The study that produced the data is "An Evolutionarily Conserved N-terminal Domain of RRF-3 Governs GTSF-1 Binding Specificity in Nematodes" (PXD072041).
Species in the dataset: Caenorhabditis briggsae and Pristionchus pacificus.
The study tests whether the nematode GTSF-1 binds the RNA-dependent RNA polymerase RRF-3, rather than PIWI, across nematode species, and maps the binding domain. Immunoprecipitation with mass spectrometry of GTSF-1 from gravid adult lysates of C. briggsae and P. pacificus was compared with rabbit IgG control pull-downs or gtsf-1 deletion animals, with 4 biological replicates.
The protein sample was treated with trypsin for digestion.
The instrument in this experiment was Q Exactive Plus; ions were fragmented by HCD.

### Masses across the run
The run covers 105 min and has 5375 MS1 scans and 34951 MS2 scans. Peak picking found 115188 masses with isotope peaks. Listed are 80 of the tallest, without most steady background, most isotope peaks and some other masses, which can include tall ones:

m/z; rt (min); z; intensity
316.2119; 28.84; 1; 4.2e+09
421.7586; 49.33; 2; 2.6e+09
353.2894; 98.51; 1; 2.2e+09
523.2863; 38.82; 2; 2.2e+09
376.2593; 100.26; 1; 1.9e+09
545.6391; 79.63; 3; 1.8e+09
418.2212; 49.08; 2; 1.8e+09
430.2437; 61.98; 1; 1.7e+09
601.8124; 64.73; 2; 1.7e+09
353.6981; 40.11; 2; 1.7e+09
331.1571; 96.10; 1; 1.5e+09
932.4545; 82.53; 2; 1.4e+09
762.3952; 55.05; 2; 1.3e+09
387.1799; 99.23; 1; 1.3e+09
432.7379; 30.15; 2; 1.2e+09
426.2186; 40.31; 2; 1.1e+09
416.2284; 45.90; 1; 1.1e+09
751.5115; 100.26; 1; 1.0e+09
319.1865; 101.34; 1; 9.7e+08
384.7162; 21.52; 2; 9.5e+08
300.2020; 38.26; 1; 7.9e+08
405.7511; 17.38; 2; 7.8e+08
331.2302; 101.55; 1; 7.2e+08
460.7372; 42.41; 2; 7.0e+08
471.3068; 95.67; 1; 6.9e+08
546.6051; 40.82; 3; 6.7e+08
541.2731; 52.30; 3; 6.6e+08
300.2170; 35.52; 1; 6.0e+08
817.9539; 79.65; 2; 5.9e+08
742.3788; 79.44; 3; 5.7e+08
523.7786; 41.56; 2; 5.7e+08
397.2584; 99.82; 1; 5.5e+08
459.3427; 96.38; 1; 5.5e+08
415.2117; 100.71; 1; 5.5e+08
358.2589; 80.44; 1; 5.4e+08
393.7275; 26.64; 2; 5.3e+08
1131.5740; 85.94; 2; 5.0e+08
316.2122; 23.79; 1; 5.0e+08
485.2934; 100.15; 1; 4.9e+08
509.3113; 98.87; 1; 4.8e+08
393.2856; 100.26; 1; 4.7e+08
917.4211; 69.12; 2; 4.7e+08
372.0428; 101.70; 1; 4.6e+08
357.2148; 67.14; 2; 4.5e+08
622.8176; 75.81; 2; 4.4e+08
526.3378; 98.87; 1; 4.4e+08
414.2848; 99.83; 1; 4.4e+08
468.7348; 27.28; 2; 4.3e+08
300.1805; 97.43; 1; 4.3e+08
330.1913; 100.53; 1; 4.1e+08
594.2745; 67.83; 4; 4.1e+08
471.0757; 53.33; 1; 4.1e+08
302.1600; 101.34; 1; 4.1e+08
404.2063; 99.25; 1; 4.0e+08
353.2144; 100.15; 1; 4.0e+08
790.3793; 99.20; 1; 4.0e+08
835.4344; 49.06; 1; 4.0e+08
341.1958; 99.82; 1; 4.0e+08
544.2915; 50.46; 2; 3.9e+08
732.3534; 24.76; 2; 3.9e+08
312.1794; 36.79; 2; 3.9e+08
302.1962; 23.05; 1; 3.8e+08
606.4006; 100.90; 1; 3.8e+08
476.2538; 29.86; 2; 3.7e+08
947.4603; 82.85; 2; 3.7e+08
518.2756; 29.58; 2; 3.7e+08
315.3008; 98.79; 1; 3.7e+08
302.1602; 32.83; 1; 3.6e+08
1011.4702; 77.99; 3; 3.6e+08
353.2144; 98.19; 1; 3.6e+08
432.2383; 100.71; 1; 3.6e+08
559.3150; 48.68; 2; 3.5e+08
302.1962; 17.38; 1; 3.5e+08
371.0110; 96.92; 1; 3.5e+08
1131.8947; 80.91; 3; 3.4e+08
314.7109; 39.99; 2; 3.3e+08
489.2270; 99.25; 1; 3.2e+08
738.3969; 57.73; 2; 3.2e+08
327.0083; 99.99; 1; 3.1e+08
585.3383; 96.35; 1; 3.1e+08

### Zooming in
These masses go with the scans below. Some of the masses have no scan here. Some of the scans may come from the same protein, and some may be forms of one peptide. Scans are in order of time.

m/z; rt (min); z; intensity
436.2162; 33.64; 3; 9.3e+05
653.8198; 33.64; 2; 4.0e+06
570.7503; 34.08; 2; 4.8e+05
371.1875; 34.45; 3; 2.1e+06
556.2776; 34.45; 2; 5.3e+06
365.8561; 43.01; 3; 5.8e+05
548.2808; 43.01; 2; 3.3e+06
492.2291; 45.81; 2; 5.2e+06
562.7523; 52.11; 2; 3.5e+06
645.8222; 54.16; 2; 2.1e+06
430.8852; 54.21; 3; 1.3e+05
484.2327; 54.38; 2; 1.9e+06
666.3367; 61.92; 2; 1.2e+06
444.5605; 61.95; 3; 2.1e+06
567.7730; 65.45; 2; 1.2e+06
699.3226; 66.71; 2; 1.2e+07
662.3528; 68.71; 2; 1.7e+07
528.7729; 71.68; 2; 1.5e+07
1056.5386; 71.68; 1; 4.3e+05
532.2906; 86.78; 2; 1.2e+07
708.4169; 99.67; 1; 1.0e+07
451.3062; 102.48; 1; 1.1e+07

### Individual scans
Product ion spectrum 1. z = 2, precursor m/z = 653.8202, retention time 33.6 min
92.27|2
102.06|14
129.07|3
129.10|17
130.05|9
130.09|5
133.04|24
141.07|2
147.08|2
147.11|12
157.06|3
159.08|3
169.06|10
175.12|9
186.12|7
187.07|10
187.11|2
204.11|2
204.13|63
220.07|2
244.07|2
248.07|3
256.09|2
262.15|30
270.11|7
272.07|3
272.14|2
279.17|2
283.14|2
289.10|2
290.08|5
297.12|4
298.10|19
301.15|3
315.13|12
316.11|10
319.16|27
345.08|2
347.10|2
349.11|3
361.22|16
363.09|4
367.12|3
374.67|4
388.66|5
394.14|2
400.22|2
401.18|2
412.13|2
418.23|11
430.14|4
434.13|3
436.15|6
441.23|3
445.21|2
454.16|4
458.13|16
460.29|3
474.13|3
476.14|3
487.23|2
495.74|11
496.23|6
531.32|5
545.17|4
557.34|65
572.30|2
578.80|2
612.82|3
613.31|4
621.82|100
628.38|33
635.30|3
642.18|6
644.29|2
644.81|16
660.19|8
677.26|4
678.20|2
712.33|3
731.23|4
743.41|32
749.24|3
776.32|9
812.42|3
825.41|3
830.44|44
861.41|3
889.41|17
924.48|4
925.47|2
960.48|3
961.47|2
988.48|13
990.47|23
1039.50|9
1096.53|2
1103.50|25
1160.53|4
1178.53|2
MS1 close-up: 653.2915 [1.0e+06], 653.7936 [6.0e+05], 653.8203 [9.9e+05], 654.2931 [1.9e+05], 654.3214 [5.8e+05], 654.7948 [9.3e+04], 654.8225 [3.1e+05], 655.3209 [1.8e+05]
What it could be:
  RDEM(ox)EVIVDGK (99%)
Protein: Uncharacterized protein (WBGene00277695, A0A2A6BJQ7, Pristionchus pacificus)
Ions assigned:
* 102.06 = immonium E
* 129.10 = y1-H2O
* 130.09 = y1-NH3
* 147.11 = y1
* 186.12 = y2-H2O
* 187.11 = y2-NH3
* 204.13 = y2
* 272.14 = b2
* 301.15 = y3-H2O
* 319.16 = y3
* 388.66 = b6 2+
* 400.22 = y4-H2O
* 401.18 = b3
* 418.23 = y4
* 445.21 = b7 2+
* 531.32 = y5
* 621.82 = precursor-CH4SO 2+
* 644.81 = precursor-H2O 2+
* 677.26 = b5
* 712.33 = b6-CH4SO
* 776.32 = b6
* 825.41 = b7-CH4SO
* 861.41 = a7
* 889.41 = b7
* 924.48 = b8-CH4SO
* 988.48 = b8
* 1039.50 = b9-CH4SO
* 1096.53 = b10-CH4SO
* 1103.50 = b9
* 1160.53 = b10
Likely interfering peptide: EGEC(cam)SDAPVVSR, 2+, precursor 653.29. Ions: y1 175.12, b2 187.07, y2 262.15, b3 316.11, y3 361.22, y4 460.29, b4 476.14, y5 557.34, y6 628.38, y7 743.41, b7 749.24, y8 830.44, y9 990.47

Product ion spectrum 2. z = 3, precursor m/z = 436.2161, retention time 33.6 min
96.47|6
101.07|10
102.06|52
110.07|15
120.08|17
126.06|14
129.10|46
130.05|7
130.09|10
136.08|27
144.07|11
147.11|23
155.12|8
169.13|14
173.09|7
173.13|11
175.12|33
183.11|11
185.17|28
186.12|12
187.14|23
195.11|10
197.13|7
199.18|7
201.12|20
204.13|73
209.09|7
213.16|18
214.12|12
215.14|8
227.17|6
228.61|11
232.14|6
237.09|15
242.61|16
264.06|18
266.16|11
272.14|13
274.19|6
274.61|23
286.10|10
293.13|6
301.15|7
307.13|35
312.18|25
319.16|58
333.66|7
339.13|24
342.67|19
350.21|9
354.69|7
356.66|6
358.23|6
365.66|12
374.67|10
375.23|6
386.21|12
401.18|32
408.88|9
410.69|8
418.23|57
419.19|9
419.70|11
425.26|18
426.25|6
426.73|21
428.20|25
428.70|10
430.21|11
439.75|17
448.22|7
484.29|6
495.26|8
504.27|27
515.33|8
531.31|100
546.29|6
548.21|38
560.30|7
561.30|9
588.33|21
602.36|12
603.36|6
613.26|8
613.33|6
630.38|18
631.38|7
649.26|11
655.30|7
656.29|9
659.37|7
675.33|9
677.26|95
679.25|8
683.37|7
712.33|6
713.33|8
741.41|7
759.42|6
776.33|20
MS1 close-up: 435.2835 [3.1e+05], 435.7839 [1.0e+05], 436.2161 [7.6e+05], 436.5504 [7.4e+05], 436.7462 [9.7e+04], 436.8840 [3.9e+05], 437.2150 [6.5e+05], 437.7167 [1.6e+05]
Same neutral mass as scan 1, at another charge and at about the same time. The peaks in common include scan 1's b3, b5, b6, y1, y2, y3, y4 and y5.
What it could be:
  RDEM(ox)EVIVDGK (99%)
Protein: Uncharacterized protein (WBGene00277695, A0A2A6BJQ7, Pristionchus pacificus)
Ions assigned:
* 102.06 = immonium E
* 129.10 = y1-H2O
* 130.09 = y1-NH3
* 147.11 = y1
* 186.12 = y2-H2O
* 204.13 = y2
* 266.16 = y5 2+
* 272.14 = b2
* 274.61 = b4 2+
* 301.15 = y3-H2O
* 319.16 = y3
* 339.13 = b5 2+
* 401.18 = b3
* 418.23 = y4
* 430.21 = precursor-H2O 3+
* 531.31 = y5
* 548.21 = b4
* 613.26 = b5-CH4SO
* 630.38 = y6
* 649.26 = a5
* 677.26 = b5
* 712.33 = b6-CH4SO
* 741.41 = y7-H2O
* 759.42 = y7
* 776.33 = b6

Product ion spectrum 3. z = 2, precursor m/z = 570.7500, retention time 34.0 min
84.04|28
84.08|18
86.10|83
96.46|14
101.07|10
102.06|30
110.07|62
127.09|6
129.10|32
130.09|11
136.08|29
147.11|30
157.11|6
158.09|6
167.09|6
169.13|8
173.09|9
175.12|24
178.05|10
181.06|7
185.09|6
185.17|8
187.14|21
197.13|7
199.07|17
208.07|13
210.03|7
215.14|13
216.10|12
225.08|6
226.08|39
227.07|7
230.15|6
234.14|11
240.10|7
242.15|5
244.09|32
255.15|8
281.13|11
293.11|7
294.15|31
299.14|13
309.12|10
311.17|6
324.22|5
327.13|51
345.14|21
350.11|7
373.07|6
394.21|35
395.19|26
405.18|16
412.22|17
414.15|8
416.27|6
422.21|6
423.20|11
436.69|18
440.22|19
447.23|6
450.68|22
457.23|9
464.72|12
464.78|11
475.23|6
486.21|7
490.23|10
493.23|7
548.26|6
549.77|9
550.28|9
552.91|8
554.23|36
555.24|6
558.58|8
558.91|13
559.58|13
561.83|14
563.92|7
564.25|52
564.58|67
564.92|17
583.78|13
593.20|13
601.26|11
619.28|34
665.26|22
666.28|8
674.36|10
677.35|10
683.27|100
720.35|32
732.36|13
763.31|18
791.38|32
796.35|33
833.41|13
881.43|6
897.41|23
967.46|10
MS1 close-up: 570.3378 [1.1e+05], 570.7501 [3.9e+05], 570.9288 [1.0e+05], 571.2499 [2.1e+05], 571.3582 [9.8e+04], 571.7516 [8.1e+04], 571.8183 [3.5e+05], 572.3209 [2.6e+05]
What it could be:
  ENTIEMEM(ox)K (99%)
Protein: Uncharacterized protein (WBGene00277695, A0A2A6BJQ7, Pristionchus pacificus)
Ions assigned:
* 84.04 = immonium E-H2O
* 84.08 = immonium K-NH3
* 86.10 = immonium L/I
* 102.06 = a1
* 129.10 = y1-H2O
* 130.09 = y1-NH3
* 147.11 = y1
* 216.10 = a2
* 226.08 = b2-H2O
* 227.07 = b2-NH3
* 230.15 = y2-CH4SO
* 244.09 = b2
* 294.15 = y2
* 327.13 = b3-H2O
* 345.14 = b3
* 405.18 = y3-H2O
* 440.22 = b4-H2O
* 490.23 = y4-CH4SO
* 554.23 = y4
* 619.28 = y5-CH4SO
* 665.26 = y5-H2O
* 683.27 = y5
* 732.36 = y6-CH4SO
* 796.35 = y6
* 833.41 = y7-CH4SO
* 897.41 = y7

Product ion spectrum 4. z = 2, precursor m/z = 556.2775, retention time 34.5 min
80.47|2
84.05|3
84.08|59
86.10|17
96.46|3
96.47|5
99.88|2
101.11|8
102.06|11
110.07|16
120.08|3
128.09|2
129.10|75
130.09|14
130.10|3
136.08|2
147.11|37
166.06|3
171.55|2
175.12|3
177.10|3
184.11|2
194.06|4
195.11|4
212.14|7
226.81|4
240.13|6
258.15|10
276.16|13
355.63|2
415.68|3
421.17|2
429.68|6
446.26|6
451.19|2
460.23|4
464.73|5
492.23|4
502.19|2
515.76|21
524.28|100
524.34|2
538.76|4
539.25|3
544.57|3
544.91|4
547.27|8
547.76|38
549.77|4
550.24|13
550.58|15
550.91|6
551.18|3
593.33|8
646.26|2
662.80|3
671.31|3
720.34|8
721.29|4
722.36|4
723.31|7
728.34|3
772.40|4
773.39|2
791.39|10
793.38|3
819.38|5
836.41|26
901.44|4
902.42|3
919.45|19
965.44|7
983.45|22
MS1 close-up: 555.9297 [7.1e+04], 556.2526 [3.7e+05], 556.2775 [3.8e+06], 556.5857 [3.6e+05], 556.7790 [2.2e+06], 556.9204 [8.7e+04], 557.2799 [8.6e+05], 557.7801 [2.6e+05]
What it could be:
  KM(ox)NEFGLEK (99%)
Protein: Uncharacterized protein (WBGene00277695, A0A2A6BJQ7, Pristionchus pacificus)
Ions assigned:
* 84.05 = immonium E-H2O
* 84.08 = immonium K-NH3
* 86.10 = immonium L/I
* 101.11 = a1
* 102.06 = immonium E
* 120.08 = immonium F
* 129.10 = y1-H2O
* 130.09 = y1-NH3
* 147.11 = y1
* 212.14 = b2-CH4SO
* 258.15 = y2-H2O
* 276.16 = y2
* 446.26 = y4
* 460.23 = y8-CH4SO 2+
* 492.23 = y8 2+
* 502.19 = b4-NH3
* 524.28 = precursor-CH4SO 2+
* 547.27 = precursor-H2O 2+
* 547.76 = precursor-NH3 2+
* 593.33 = y5
* 722.36 = y6
* 723.31 = b6
* 772.40 = b7-CH4SO
* 819.38 = b7-NH3
* 901.44 = b8-CH4SO
* 919.45 = y8-CH4SO
* 965.44 = b8
* 983.45 = y8

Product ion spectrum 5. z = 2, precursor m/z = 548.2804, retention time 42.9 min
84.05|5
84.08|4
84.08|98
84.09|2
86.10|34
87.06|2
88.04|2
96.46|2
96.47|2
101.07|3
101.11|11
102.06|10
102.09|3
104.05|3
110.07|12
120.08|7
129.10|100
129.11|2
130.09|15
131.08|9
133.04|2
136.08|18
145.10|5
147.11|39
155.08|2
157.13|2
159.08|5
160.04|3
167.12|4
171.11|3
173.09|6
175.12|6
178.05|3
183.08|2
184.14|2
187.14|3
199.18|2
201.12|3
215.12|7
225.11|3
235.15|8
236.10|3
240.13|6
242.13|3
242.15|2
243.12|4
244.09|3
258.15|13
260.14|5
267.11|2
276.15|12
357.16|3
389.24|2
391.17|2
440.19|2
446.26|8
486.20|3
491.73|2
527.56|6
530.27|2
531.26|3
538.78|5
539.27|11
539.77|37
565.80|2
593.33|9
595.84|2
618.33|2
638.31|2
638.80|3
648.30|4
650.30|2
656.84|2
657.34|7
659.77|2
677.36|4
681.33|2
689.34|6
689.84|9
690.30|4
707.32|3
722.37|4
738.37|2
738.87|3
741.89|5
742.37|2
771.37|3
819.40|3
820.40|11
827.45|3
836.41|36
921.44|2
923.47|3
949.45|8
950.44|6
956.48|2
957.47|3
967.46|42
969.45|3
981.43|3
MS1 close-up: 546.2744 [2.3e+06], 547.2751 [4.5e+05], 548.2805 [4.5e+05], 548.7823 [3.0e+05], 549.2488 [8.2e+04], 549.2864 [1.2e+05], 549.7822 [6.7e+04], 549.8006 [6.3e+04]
Compared with scan 4, this peptide measures about 15.99 Da lighter. The peaks in common include scan 4's y1, y2, y4, y5 and y6. Shifted by that mass: that scan's b6 to 707.32, b8 to 949.45, y8 to 967.46.
What it could be:
  KMNEFGLEK (99%)
Protein: Uncharacterized protein (WBGene00277695, A0A2A6BJQ7, Pristionchus pacificus)
Ions assigned:
* 84.05 = immonium E-H2O
* 84.08 = immonium K-NH3
* 86.10 = immonium L/I
* 87.06 = immonium N
* 101.11 = a1
* 102.06 = immonium E
* 104.05 = immonium M
* 120.08 = immonium F
* 129.10 = y1-H2O
* 130.09 = y1-NH3
* 147.11 = y1
* 171.11 = GL internal
* 215.12 = y4-NH3 2+
* 242.13 = b2-H2O
* 243.12 = b2-NH3
* 244.09 = NE internal
* 258.15 = y2-H2O
* 260.14 = b2
* 276.15 = y2
* 357.16 = b3-NH3
* 389.24 = y3
* 446.26 = y4
* 486.20 = b4-NH3
* 539.27 = precursor-H2O 2+
* 539.77 = precursor-NH3 2+
* 593.33 = y5
* 650.30 = b5
* 707.32 = b6
* 722.37 = y6
* 820.40 = b7
* 836.41 = y7
* 949.45 = b8
* 967.46 = y8

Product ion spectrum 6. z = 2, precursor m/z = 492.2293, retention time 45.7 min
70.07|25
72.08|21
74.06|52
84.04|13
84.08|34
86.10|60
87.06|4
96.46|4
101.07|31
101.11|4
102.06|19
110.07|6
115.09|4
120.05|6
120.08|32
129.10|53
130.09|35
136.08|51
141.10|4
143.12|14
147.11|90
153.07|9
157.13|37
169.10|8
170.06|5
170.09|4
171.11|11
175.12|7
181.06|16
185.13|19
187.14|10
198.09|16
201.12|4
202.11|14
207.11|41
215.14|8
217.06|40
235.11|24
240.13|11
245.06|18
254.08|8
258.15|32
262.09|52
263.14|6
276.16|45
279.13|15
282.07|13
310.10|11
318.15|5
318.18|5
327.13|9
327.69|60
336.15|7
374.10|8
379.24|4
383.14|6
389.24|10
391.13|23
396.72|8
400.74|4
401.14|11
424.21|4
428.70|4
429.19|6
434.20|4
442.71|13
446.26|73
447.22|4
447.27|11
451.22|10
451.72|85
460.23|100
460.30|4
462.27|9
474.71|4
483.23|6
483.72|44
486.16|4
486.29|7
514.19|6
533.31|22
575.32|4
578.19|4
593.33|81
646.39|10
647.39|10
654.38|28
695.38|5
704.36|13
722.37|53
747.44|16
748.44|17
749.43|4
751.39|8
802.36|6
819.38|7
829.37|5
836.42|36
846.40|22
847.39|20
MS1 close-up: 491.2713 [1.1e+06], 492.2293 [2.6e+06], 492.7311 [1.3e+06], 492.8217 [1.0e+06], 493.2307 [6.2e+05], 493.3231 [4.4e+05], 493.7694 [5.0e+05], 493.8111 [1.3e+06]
Against scan 4, this peptide measures about 128.10 Da lighter. Shared peaks include scan 4's y1, y2, y4, y5 and y6.
What it could be:
  M(ox)NEFGLEK (99%)
Protein: Uncharacterized protein (WBGene00277695, A0A2A6BJQ7, Pristionchus pacificus)
Ions assigned:
* 84.04 = immonium E-H2O
* 84.08 = immonium K-NH3
* 86.10 = immonium L/I
* 87.06 = immonium N
* 101.11 = immonium K
* 102.06 = immonium E
* 120.05 = a1
* 120.08 = immonium F
* 129.10 = y1-H2O
* 130.09 = y1-NH3
* 147.11 = y1
* 198.09 = b2-CH4SO
* 245.06 = b2-NH3
* 258.15 = y2-H2O
* 262.09 = b2
* 276.16 = y2
* 318.18 = FGL internal
* 327.13 = b3-CH4SO
* 374.10 = b3-NH3
* 389.24 = y3
* 391.13 = b3
* 446.26 = y4
* 460.23 = precursor-CH4SO 2+
* 483.72 = precursor-NH3 2+
* 575.32 = y5-H2O
* 578.19 = b5-NH3
* 593.33 = y5
* 704.36 = y6-H2O
* 722.37 = y6
* 819.38 = y7-NH3
* 836.42 = y7

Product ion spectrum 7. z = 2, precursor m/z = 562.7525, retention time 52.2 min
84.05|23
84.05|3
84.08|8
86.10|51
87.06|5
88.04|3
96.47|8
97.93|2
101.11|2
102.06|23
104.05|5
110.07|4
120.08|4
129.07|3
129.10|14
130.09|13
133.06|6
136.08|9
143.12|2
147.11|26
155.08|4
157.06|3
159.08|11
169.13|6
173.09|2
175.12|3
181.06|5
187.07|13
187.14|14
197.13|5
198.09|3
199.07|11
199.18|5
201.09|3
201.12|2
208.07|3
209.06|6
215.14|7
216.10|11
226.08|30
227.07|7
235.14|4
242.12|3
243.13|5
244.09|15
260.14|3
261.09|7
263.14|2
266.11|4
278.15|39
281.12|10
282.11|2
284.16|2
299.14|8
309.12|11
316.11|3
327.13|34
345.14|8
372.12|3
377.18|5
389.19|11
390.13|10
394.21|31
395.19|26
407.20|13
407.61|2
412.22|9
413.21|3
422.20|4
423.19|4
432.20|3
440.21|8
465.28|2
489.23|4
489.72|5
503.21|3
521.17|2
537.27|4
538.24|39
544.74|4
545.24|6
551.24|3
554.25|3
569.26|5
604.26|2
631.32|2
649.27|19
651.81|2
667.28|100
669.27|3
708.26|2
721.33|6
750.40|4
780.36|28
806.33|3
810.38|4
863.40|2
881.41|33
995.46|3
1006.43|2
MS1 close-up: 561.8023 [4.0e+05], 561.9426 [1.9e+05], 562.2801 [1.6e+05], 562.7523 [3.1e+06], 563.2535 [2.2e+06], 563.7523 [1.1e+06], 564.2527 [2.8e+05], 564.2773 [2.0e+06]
Against scan 3, this peptide measures about 15.99 Da lighter. The peaks in common include that scan's b2, b3 and y1. Shifted by that mass: scan 3's y2 to 278.15, y4 to 538.24, y5 to 667.28, y6 to 780.36, y7 to 881.41.
What it could be:
  ENTIEMEMK (99%)
Protein: Uncharacterized protein (WBGene00277695, A0A2A6BJQ7, Pristionchus pacificus)
Ions assigned:
* 84.05 = immonium E-H2O
* 84.08 = immonium K-NH3
* 86.10 = immonium L/I
* 87.06 = immonium N
* 101.11 = immonium K
* 102.06 = a1
* 104.05 = immonium M
* 129.10 = y1-H2O
* 130.09 = y1-NH3
* 147.11 = y1
* 187.14 = TI-CO internal
* 197.13 = TI-H2O internal
* 215.14 = TI internal
* 216.10 = a2
* 226.08 = b2-H2O
* 227.07 = b2-NH3
* 243.13 = IE internal
* 244.09 = b2
* 260.14 = y2-H2O
* 261.09 = EM internal
* 278.15 = y2
* 327.13 = b3-H2O
* 345.14 = b3
* 372.12 = EME-H2O internal
* 389.19 = y3-H2O
* 390.13 = EME internal
* 407.20 = y3
* 432.20 = y7-H2O 2+
* 440.21 = b4-H2O
* 489.23 = y8-H2O 2+
* 489.72 = y8-NH3 2+
* 503.21 = IEME internal
* 521.17 = EMEM internal
* 538.24 = y4
* 569.26 = b5-H2O
* 649.27 = y5-H2O
* 667.28 = y5
* 780.36 = y6
* 863.40 = y7-H2O
* 881.41 = y7
* 995.46 = y8

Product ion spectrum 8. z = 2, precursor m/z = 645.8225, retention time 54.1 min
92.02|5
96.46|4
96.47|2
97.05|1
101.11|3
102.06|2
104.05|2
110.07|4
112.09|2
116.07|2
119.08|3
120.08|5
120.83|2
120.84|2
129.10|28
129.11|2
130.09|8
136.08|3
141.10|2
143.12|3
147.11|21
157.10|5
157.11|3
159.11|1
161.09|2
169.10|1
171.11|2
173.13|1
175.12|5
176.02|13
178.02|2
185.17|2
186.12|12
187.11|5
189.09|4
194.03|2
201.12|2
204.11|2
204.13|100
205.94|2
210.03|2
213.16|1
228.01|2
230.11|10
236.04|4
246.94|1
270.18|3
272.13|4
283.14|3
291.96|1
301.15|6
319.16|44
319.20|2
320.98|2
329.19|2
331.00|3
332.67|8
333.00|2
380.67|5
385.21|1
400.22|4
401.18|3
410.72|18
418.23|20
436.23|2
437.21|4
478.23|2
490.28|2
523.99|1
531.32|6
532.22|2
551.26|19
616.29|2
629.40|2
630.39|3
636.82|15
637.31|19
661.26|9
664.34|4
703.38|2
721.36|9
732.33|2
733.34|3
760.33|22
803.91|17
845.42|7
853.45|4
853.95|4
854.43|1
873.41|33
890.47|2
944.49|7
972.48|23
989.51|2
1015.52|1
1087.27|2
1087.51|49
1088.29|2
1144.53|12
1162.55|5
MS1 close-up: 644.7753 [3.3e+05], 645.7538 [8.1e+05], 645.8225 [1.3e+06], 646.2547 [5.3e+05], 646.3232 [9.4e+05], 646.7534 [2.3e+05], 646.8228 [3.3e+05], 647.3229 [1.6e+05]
Against scan 1, the neutral mass is about 16.00 Da lighter. The peaks in common include scan 1's b2, b3, y1, y2, y3, y4 and y5. Shifted by that mass, divided by the ion's charge: scan 1's b5 to 661.26, b6 to 760.33, b6 2+ to 380.67, b7 to 873.41, b7 2+ to 437.21.
What it could be:
  RDEMEVIVDGK (99%)
Protein: Uncharacterized protein (WBGene00277695, A0A2A6BJQ7, Pristionchus pacificus)
Ions assigned:
* 101.11 = immonium K
* 102.06 = immonium E
* 104.05 = immonium M
* 112.09 = immonium R-NH3
* 129.10 = y1-H2O
* 129.11 = a1
* 130.09 = y1-NH3
* 147.11 = y1
* 185.17 = VI-CO internal
* 186.12 = y2-H2O
* 187.11 = y2-NH3
* 204.13 = y2
* 213.16 = VI internal
* 272.13 = b2
* 301.15 = y3-H2O
* 319.16 = y3
* 380.67 = b6 2+
* 385.21 = IVDG internal
* 400.22 = y4-H2O
* 401.18 = b3
* 418.23 = y4
* 437.21 = b7 2+
* 478.23 = b8-NH3 2+
* 531.32 = y5
* 532.22 = b4
* 630.39 = y6
* 636.82 = precursor-H2O 2+
* 637.31 = precursor-NH3 2+
* 661.26 = b5
* 732.33 = a6
* 760.33 = b6
* 845.42 = a7
* 873.41 = b7
* 890.47 = y8
* 944.49 = a8
* 972.48 = b8
* 1087.51 = b9
* 1144.53 = b10

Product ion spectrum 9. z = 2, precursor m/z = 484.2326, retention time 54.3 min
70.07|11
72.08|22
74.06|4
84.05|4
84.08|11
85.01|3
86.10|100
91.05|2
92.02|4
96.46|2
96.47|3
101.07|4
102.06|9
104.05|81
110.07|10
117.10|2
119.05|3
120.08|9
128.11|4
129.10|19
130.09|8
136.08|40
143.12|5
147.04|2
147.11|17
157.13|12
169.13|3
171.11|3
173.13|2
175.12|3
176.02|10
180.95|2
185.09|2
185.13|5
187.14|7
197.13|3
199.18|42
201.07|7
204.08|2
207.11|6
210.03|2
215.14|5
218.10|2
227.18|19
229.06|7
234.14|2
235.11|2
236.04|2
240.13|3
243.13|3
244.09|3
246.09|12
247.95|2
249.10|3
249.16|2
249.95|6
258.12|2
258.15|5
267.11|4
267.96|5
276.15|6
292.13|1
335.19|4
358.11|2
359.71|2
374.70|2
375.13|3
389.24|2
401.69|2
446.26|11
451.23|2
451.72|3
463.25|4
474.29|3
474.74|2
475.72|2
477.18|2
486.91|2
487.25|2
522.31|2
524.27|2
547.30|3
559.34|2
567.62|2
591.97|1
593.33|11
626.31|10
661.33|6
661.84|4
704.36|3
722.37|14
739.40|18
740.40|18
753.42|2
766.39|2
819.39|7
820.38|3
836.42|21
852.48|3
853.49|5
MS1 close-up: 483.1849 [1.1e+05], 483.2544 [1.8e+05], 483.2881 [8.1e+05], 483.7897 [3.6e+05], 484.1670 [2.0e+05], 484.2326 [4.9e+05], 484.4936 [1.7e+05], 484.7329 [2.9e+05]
Compared with scan 6, the neutral mass is about 15.99 Da lighter. Recurring here: scan 6's y1, y2, y3, y4, y5, y6 and y7. Shifted by that mass: that scan's b2 to 246.09, b3 to 375.13.
What it could be:
  MNEFGLEK (99%)
Protein: Uncharacterized protein (WBGene00277695, A0A2A6BJQ7, Pristionchus pacificus)
Ions assigned:
* 84.05 = immonium E-H2O
* 84.08 = immonium K-NH3
* 86.10 = immonium L/I
* 102.06 = immonium E
* 104.05 = immonium M
* 120.08 = immonium F
* 129.10 = y1-H2O
* 130.09 = y1-NH3
* 143.12 = GL-CO internal
* 147.11 = y1
* 171.11 = GL internal
* 215.14 = LE-CO internal
* 218.10 = a2
* 229.06 = b2-NH3
* 243.13 = LE internal
* 244.09 = NE internal
* 246.09 = b2
* 258.15 = y2-H2O
* 276.15 = y2
* 358.11 = b3-NH3
* 375.13 = b3
* 389.24 = y3
* 446.26 = y4
* 475.72 = precursor-NH3 2+
* 593.33 = y5
* 704.36 = y6-H2O
* 722.37 = y6
* 819.39 = y7-NH3
* 836.42 = y7

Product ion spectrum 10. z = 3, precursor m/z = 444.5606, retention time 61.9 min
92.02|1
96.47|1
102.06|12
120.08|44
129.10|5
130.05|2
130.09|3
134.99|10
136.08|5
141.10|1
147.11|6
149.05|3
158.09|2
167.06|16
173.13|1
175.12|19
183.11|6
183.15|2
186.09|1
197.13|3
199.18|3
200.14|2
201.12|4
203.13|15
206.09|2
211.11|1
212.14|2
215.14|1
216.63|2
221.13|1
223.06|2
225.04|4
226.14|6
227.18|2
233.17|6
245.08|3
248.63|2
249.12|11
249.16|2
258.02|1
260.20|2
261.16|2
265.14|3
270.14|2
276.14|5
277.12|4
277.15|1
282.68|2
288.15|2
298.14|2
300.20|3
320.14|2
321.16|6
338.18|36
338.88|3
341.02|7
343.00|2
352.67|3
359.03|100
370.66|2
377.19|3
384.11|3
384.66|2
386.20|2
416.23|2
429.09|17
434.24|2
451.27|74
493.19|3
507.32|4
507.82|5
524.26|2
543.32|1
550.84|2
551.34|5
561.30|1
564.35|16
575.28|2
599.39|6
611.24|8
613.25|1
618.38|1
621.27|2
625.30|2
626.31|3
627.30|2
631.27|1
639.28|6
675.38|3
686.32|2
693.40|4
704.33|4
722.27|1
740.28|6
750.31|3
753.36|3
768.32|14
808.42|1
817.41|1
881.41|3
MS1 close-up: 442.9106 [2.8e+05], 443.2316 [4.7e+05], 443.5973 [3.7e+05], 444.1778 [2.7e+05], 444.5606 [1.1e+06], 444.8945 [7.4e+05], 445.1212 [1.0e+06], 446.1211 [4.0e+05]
What it could be:
  M(ox)KTFDEIIYR (99%)
Protein: Uncharacterized protein (WBGene00277695, A0A2A6BJQ7, Pristionchus pacificus)
Ions assigned:
* 102.06 = immonium E
* 120.08 = immonium F
* 136.08 = immonium Y
* 158.09 = y1-NH3
* 175.12 = y1
* 199.18 = II-CO internal
* 212.14 = b2-CH4SO
* 221.13 = TF-CO internal
* 226.14 = y3 2+
* 227.18 = II internal
* 245.08 = DE internal
* 249.12 = TF internal
* 249.16 = IY-CO internal
* 276.14 = b2
* 277.15 = IY internal
* 282.68 = y4 2+
* 320.14 = b5 2+
* 321.16 = y2-NH3
* 338.18 = y2
* 377.19 = b3
* 384.66 = b6 2+
* 434.24 = y3-NH3
* 451.27 = y3
* 493.19 = TFDE internal
* 524.26 = b4
* 564.35 = y4
* 575.28 = b5-CH4SO
* 621.27 = b5-H2O
* 639.28 = b5
* 675.38 = y5-H2O
* 693.40 = y5
* 704.33 = b6-CH4SO
* 750.31 = b6-H2O
* 768.32 = b6
* 808.42 = y6
* 817.41 = b7-CH4SO
* 881.41 = b7

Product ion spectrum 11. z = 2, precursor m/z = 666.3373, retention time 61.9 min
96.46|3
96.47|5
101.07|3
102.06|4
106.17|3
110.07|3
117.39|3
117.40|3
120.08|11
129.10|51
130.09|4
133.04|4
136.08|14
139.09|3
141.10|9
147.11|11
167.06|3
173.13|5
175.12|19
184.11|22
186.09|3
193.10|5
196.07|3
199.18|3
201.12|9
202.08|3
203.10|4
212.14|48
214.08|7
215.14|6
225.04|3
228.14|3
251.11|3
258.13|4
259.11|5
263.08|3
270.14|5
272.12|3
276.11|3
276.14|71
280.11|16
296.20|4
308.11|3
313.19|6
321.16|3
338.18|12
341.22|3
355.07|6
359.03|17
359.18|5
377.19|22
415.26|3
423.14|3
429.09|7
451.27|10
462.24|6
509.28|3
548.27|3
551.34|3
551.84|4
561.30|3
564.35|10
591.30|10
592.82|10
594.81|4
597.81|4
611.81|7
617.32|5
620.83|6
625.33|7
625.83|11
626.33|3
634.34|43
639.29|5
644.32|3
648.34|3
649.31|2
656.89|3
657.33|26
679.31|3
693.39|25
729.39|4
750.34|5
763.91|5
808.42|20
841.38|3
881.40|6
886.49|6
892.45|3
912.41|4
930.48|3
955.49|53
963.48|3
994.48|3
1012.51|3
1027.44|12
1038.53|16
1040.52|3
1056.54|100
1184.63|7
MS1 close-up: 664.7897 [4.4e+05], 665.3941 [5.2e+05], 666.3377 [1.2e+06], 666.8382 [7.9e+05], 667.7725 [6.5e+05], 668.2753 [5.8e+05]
Same neutral mass as scan 10, at another charge and at about the same time. Recurring here: that scan's b3, b7, y1, y2, y3, y4, y5 and y6.
What it could be:
  M(ox)KTFDEIIYR (99%)
Protein: Uncharacterized protein (WBGene00277695, A0A2A6BJQ7, Pristionchus pacificus)
Ions assigned:
* 102.06 = immonium E
* 120.08 = immonium F
* 136.08 = immonium Y
* 175.12 = y1
* 212.14 = b2-CH4SO
* 258.13 = b2-H2O
* 259.11 = b2-NH3
* 276.14 = b2
* 313.19 = b3-CH4SO
* 321.16 = y2-NH3
* 338.18 = y2
* 359.18 = b3-H2O
* 377.19 = b3
* 451.27 = y3
* 564.35 = y4
* 592.82 = y9 2+
* 634.34 = precursor-CH4SO 2+
* 657.33 = precursor-H2O 2+
* 693.39 = y5
* 808.42 = y6
* 881.40 = b7
* 955.49 = y7
* 1038.53 = y8-H2O
* 1056.54 = y8
* 1184.63 = y9

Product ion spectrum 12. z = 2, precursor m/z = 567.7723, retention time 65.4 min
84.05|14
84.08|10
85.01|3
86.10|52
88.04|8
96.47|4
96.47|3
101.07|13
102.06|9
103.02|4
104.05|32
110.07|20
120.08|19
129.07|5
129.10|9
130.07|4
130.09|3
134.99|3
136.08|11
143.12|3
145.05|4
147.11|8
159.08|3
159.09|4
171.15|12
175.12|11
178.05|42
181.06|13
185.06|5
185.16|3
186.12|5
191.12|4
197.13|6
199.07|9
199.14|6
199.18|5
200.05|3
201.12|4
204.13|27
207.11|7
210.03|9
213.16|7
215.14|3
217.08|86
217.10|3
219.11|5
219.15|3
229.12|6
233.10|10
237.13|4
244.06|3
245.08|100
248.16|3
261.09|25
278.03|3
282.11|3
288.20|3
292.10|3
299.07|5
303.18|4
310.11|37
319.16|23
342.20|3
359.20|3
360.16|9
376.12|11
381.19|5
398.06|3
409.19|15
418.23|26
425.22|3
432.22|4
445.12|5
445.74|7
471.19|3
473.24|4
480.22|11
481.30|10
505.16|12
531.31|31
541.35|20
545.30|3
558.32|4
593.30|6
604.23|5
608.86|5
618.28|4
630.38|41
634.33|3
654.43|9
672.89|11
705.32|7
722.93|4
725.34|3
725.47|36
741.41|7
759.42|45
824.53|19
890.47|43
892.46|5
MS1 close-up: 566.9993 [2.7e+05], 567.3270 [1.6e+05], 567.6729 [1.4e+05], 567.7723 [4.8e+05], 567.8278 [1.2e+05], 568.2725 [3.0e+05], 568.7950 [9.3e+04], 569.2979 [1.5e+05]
Relative to scan 8, this peptide measures about 156.10 Da lighter. The peaks in common include that scan's y1, y2, y3, y4, y5, y6 and y8. Shifted by that mass: that scan's b3 to 245.08 (b2 here), b4 to 376.12 (b3 here), b5 to 505.16 (b4 here), b6 to 604.23 (b5 here).
What it could be:
  DEMEVIVDGK (99%)
Protein: Uncharacterized protein (WBGene00277695, A0A2A6BJQ7, Pristionchus pacificus)
Ions assigned:
* 84.05 = immonium E-H2O
* 84.08 = immonium K-NH3
* 86.10 = immonium L/I
* 88.04 = a1
* 102.06 = immonium E
* 104.05 = immonium M
* 129.10 = y1-H2O
* 130.09 = y1-NH3
* 147.11 = y1
* 185.16 = VI-CO internal
* 186.12 = y2-H2O
* 201.12 = EV-CO internal
* 204.13 = y2
* 213.16 = VI internal
* 217.08 = a2
* 229.12 = EV internal
* 233.10 = EM-CO internal
* 245.08 = b2
* 261.09 = EM internal
* 319.16 = y3
* 342.20 = EVI internal
* 360.16 = MEV internal
* 376.12 = b3
* 418.23 = y4
* 445.74 = y8 2+
* 473.24 = MEVI internal
* 505.16 = b4
* 531.31 = y5
* 604.23 = b5
* 630.38 = y6
* 741.41 = y7-H2O
* 759.42 = y7
* 890.47 = y8

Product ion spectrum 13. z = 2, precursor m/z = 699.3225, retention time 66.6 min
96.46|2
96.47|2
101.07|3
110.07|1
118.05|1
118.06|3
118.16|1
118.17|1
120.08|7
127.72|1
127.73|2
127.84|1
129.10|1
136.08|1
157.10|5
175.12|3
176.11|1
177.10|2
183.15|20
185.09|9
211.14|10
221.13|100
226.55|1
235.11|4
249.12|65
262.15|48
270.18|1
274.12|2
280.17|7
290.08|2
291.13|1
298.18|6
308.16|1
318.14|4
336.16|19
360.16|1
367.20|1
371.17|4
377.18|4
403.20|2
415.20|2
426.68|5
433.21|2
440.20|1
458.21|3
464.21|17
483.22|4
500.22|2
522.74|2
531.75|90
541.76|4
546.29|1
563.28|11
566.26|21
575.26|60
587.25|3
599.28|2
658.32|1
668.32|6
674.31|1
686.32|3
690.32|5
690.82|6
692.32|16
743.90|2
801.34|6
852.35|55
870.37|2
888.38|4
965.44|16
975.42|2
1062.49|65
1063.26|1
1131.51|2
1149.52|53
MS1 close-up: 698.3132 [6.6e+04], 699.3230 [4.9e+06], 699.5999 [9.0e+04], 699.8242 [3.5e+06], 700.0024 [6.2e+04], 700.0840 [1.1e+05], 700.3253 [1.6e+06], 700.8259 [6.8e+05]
What it could be:
  TFSPIC(cam)EVSDSR (99%)
Protein: Uncharacterized protein (WBGene00277695, A0A2A6BJQ7, Pristionchus pacificus)
Ions assigned:
* 120.08 = immonium F
* 157.10 = SP-CO internal
* 175.12 = y1
* 183.15 = PI-CO internal
* 185.09 = SP internal
* 211.14 = PI internal
* 221.13 = a2
* 235.11 = FS internal
* 249.12 = b2
* 262.15 = y2
* 274.12 = IC(cam) internal
* 280.17 = SPI-H2O internal
* 290.08 = C(cam)E internal
* 298.18 = SPI internal
* 308.16 = a3
* 318.14 = b3-H2O
* 336.16 = b3
* 371.17 = PIC(cam) internal
* 377.18 = y3
* 415.20 = b4-H2O
* 426.68 = y7 2+
* 433.21 = b4
* 458.21 = SPIC(cam) internal
* 464.21 = y4
* 483.22 = y8 2+
* 500.22 = PIC(cam)E internal
* 522.74 = y9-H2O 2+
* 531.75 = y9 2+
* 546.29 = b5
* 563.28 = y5
* 566.26 = y10-H2O 2+
* 575.26 = y10 2+
* 674.31 = y6-H2O
* 686.32 = PIC(cam)EVS internal
* 690.32 = precursor-H2O 2+
* 690.82 = precursor-H2O 2+ isotope
* 692.32 = y6
* 852.35 = y7
* 965.44 = y8
* 1062.49 = y9
* 1131.51 = y10-H2O
* 1149.52 = y10

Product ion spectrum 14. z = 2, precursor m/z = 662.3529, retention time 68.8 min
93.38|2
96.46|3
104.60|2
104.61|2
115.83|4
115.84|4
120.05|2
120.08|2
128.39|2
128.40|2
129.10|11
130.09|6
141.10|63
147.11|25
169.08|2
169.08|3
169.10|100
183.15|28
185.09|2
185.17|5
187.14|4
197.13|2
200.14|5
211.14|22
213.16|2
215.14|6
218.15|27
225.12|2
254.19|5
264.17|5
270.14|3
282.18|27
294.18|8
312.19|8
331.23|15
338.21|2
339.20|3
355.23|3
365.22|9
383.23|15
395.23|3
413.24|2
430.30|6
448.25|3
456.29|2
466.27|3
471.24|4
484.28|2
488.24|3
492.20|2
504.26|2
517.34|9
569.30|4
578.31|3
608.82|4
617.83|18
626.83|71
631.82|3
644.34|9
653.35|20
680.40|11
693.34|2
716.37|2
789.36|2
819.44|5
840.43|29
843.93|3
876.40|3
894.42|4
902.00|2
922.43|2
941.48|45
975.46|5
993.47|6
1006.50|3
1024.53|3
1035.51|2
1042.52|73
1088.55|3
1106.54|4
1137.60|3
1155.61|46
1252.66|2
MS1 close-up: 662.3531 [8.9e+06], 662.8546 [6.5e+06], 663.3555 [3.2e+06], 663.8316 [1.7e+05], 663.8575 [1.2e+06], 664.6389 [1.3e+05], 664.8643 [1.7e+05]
What it could be:
  APLTTC(cam)YSVLAK (99%)
Protein: Uncharacterized protein (WBGene00277695, A0A2A6BJQ7, Pristionchus pacificus)
Ions assigned:
* 129.10 = y1-H2O
* 130.09 = y1-NH3
* 141.10 = a2
* 147.11 = y1
* 169.10 = b2
* 183.15 = PL-CO internal
* 185.17 = VL-CO internal
* 187.14 = LT-CO internal
* 197.13 = LT-H2O internal
* 200.14 = y2-H2O
* 211.14 = PL internal
* 213.16 = VL internal
* 215.14 = LT internal
* 218.15 = y2
* 254.19 = a3
* 264.17 = b3-H2O
* 282.18 = b3
* 294.18 = PLT-H2O internal
* 312.19 = PLT internal
* 331.23 = y3
* 355.23 = a4
* 365.22 = b4-H2O
* 383.23 = b4
* 413.24 = PLTT internal
* 430.30 = y4
* 466.27 = b5-H2O
* 471.24 = y8 2+
* 484.28 = b5
* 517.34 = y5
* 569.30 = y10-H2O 2+
* 578.31 = y10 2+
* 617.83 = y11-H2O 2+
* 626.83 = y11 2+
* 653.35 = precursor-H2O 2+
* 680.40 = y6
* 789.36 = b7-H2O
* 840.43 = y7
* 876.40 = b8-H2O
* 941.48 = y8
* 975.46 = b9-H2O
* 993.47 = b9
* 1042.52 = y9
* 1088.55 = b10-H2O
* 1137.60 = y10-H2O
* 1155.61 = y10
* 1252.66 = y11

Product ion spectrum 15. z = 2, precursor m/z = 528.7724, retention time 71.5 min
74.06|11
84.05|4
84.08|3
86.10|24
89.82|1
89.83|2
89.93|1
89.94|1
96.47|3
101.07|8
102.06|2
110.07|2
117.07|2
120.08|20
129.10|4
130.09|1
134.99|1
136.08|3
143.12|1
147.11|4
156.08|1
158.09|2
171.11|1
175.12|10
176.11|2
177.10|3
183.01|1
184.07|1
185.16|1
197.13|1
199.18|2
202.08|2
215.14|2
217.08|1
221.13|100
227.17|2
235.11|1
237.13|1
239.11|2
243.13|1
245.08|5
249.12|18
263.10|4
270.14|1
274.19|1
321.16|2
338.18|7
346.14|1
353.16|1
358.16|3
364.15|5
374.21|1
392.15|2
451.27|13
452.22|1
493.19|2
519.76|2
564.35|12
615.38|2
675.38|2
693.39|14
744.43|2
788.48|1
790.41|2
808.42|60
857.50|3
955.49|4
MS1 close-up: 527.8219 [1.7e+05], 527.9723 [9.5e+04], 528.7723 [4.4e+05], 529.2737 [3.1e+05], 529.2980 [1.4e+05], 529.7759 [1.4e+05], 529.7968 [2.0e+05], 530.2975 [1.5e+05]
Against scan 10, this peptide measures about 275.13 Da lighter. Recurring here: scan 10's y1, y2, y3, y4, y5 and y6. Shifted by that mass: that scan's b4 to 249.12 (b2 here), b5 to 364.15 (b3 here), b6 to 493.19 (b4 here).
What it could be:
  TFDEIIYR (99%)
Protein: Uncharacterized protein (WBGene00277695, A0A2A6BJQ7, Pristionchus pacificus)
Ions assigned:
* 74.06 = a1
* 84.05 = immonium E-H2O
* 86.10 = immonium L/I
* 102.06 = immonium E
* 120.08 = immonium F
* 136.08 = immonium Y
* 158.09 = y1-NH3
* 175.12 = y1
* 199.18 = II-CO internal
* 215.14 = EI-CO internal
* 217.08 = DE-CO internal
* 221.13 = a2
* 227.17 = II internal
* 235.11 = FD-CO internal
* 243.13 = EI internal
* 245.08 = DE internal
* 249.12 = b2
* 263.10 = FD internal
* 321.16 = y2-NH3
* 338.18 = y2
* 346.14 = b3-H2O
* 358.16 = DEI internal
* 364.15 = b3
* 392.15 = FDE internal
* 451.27 = y3
* 493.19 = b4
* 519.76 = precursor-H2O 2+
* 564.35 = y4
* 675.38 = y5-H2O
* 693.39 = y5
* 790.41 = y6-H2O
* 808.42 = y6
* 955.49 = y7

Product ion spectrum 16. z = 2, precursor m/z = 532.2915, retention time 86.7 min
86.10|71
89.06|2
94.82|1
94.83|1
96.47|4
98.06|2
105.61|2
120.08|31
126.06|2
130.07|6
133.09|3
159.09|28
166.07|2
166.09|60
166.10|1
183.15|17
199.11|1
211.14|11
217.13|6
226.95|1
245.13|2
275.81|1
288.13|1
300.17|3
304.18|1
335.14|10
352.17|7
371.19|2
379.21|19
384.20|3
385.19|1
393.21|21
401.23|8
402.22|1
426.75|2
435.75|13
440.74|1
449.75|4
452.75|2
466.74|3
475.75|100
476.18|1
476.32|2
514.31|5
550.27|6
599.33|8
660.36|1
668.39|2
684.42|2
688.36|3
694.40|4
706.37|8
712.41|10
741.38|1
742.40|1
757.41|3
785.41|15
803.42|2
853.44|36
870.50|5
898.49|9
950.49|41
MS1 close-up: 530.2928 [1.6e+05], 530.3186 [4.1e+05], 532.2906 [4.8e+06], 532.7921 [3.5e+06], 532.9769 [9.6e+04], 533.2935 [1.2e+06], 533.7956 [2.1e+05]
What it could be:
  LPFRPTWF (99%)
Protein: Uncharacterized protein (WBGene00277695, A0A2A6BJQ7, Pristionchus pacificus)
Ions assigned:
* 86.10 = immonium L/I
* 120.08 = immonium F
* 159.09 = immonium W
* 166.09 = y1
* 183.15 = a2
* 199.11 = PT internal
* 211.14 = b2
* 217.13 = PF-CO internal
* 245.13 = PF internal
* 288.13 = TW internal
* 304.18 = FR internal
* 352.17 = y2
* 385.19 = PTW internal
* 401.23 = PFR internal
* 440.74 = b7-H2O 2+
* 449.75 = b7 2+
* 466.74 = y7-H2O 2+
* 475.75 = y7 2+
* 514.31 = b4
* 550.27 = y4
* 599.33 = PFRPT internal
* 684.42 = a6
* 688.36 = y5-H2O
* 694.40 = b6-H2O
* 706.37 = y5
* 712.41 = b6
* 785.41 = PFRPTW internal
* 853.44 = y6
* 870.50 = a7
* 898.49 = b7
* 950.49 = y7

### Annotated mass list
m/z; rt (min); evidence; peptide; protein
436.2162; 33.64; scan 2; RDEM(ox)EVIVDGK; Uncharacterized protein (A0A2A6BJQ7)
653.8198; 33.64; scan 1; RDEM(ox)EVIVDGK; Uncharacterized protein (A0A2A6BJQ7)
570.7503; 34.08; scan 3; ENTIEMEM(ox)K; Uncharacterized protein (A0A2A6BJQ7)
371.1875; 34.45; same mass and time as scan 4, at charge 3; KM(ox)NEFGLEK; Uncharacterized protein (A0A2A6BJQ7)
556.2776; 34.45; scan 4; KM(ox)NEFGLEK; Uncharacterized protein (A0A2A6BJQ7)
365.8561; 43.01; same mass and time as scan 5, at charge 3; KMNEFGLEK; Uncharacterized protein (A0A2A6BJQ7)
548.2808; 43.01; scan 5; KMNEFGLEK; Uncharacterized protein (A0A2A6BJQ7)
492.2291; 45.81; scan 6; M(ox)NEFGLEK; Uncharacterized protein (A0A2A6BJQ7)
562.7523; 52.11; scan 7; ENTIEMEMK; Uncharacterized protein (A0A2A6BJQ7)
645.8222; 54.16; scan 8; RDEMEVIVDGK; Uncharacterized protein (A0A2A6BJQ7)
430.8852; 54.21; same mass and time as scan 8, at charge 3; RDEMEVIVDGK; Uncharacterized protein (A0A2A6BJQ7)
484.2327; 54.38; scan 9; MNEFGLEK; Uncharacterized protein (A0A2A6BJQ7)
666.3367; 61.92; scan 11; M(ox)KTFDEIIYR; Uncharacterized protein (A0A2A6BJQ7)
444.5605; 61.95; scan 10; M(ox)KTFDEIIYR; Uncharacterized protein (A0A2A6BJQ7)
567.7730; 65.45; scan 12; DEMEVIVDGK; Uncharacterized protein (A0A2A6BJQ7)
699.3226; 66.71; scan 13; TFSPIC(cam)EVSDSR; Uncharacterized protein (A0A2A6BJQ7)
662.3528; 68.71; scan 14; APLTTC(cam)YSVLAK; Uncharacterized protein (A0A2A6BJQ7)
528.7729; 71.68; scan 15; TFDEIIYR; Uncharacterized protein (A0A2A6BJQ7)
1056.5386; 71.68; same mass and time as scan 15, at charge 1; TFDEIIYR; Uncharacterized protein (A0A2A6BJQ7)
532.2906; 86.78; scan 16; LPFRPTWF; Uncharacterized protein (A0A2A6BJQ7)
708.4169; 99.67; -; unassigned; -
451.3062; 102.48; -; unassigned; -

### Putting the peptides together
- Scans 1, 2, 3, 4, 5, 6, 7, 8, 9, 10, 11, 12, 13, 14, 15 and 16: 10 peptides of Uncharacterized protein (WBGene00277695, A0A2A6BJQ7, Pristionchus pacificus). These scans cover residues 1333-1340, 1351-1384, 1414-1433 and 1439-1447 of its 1660 residues.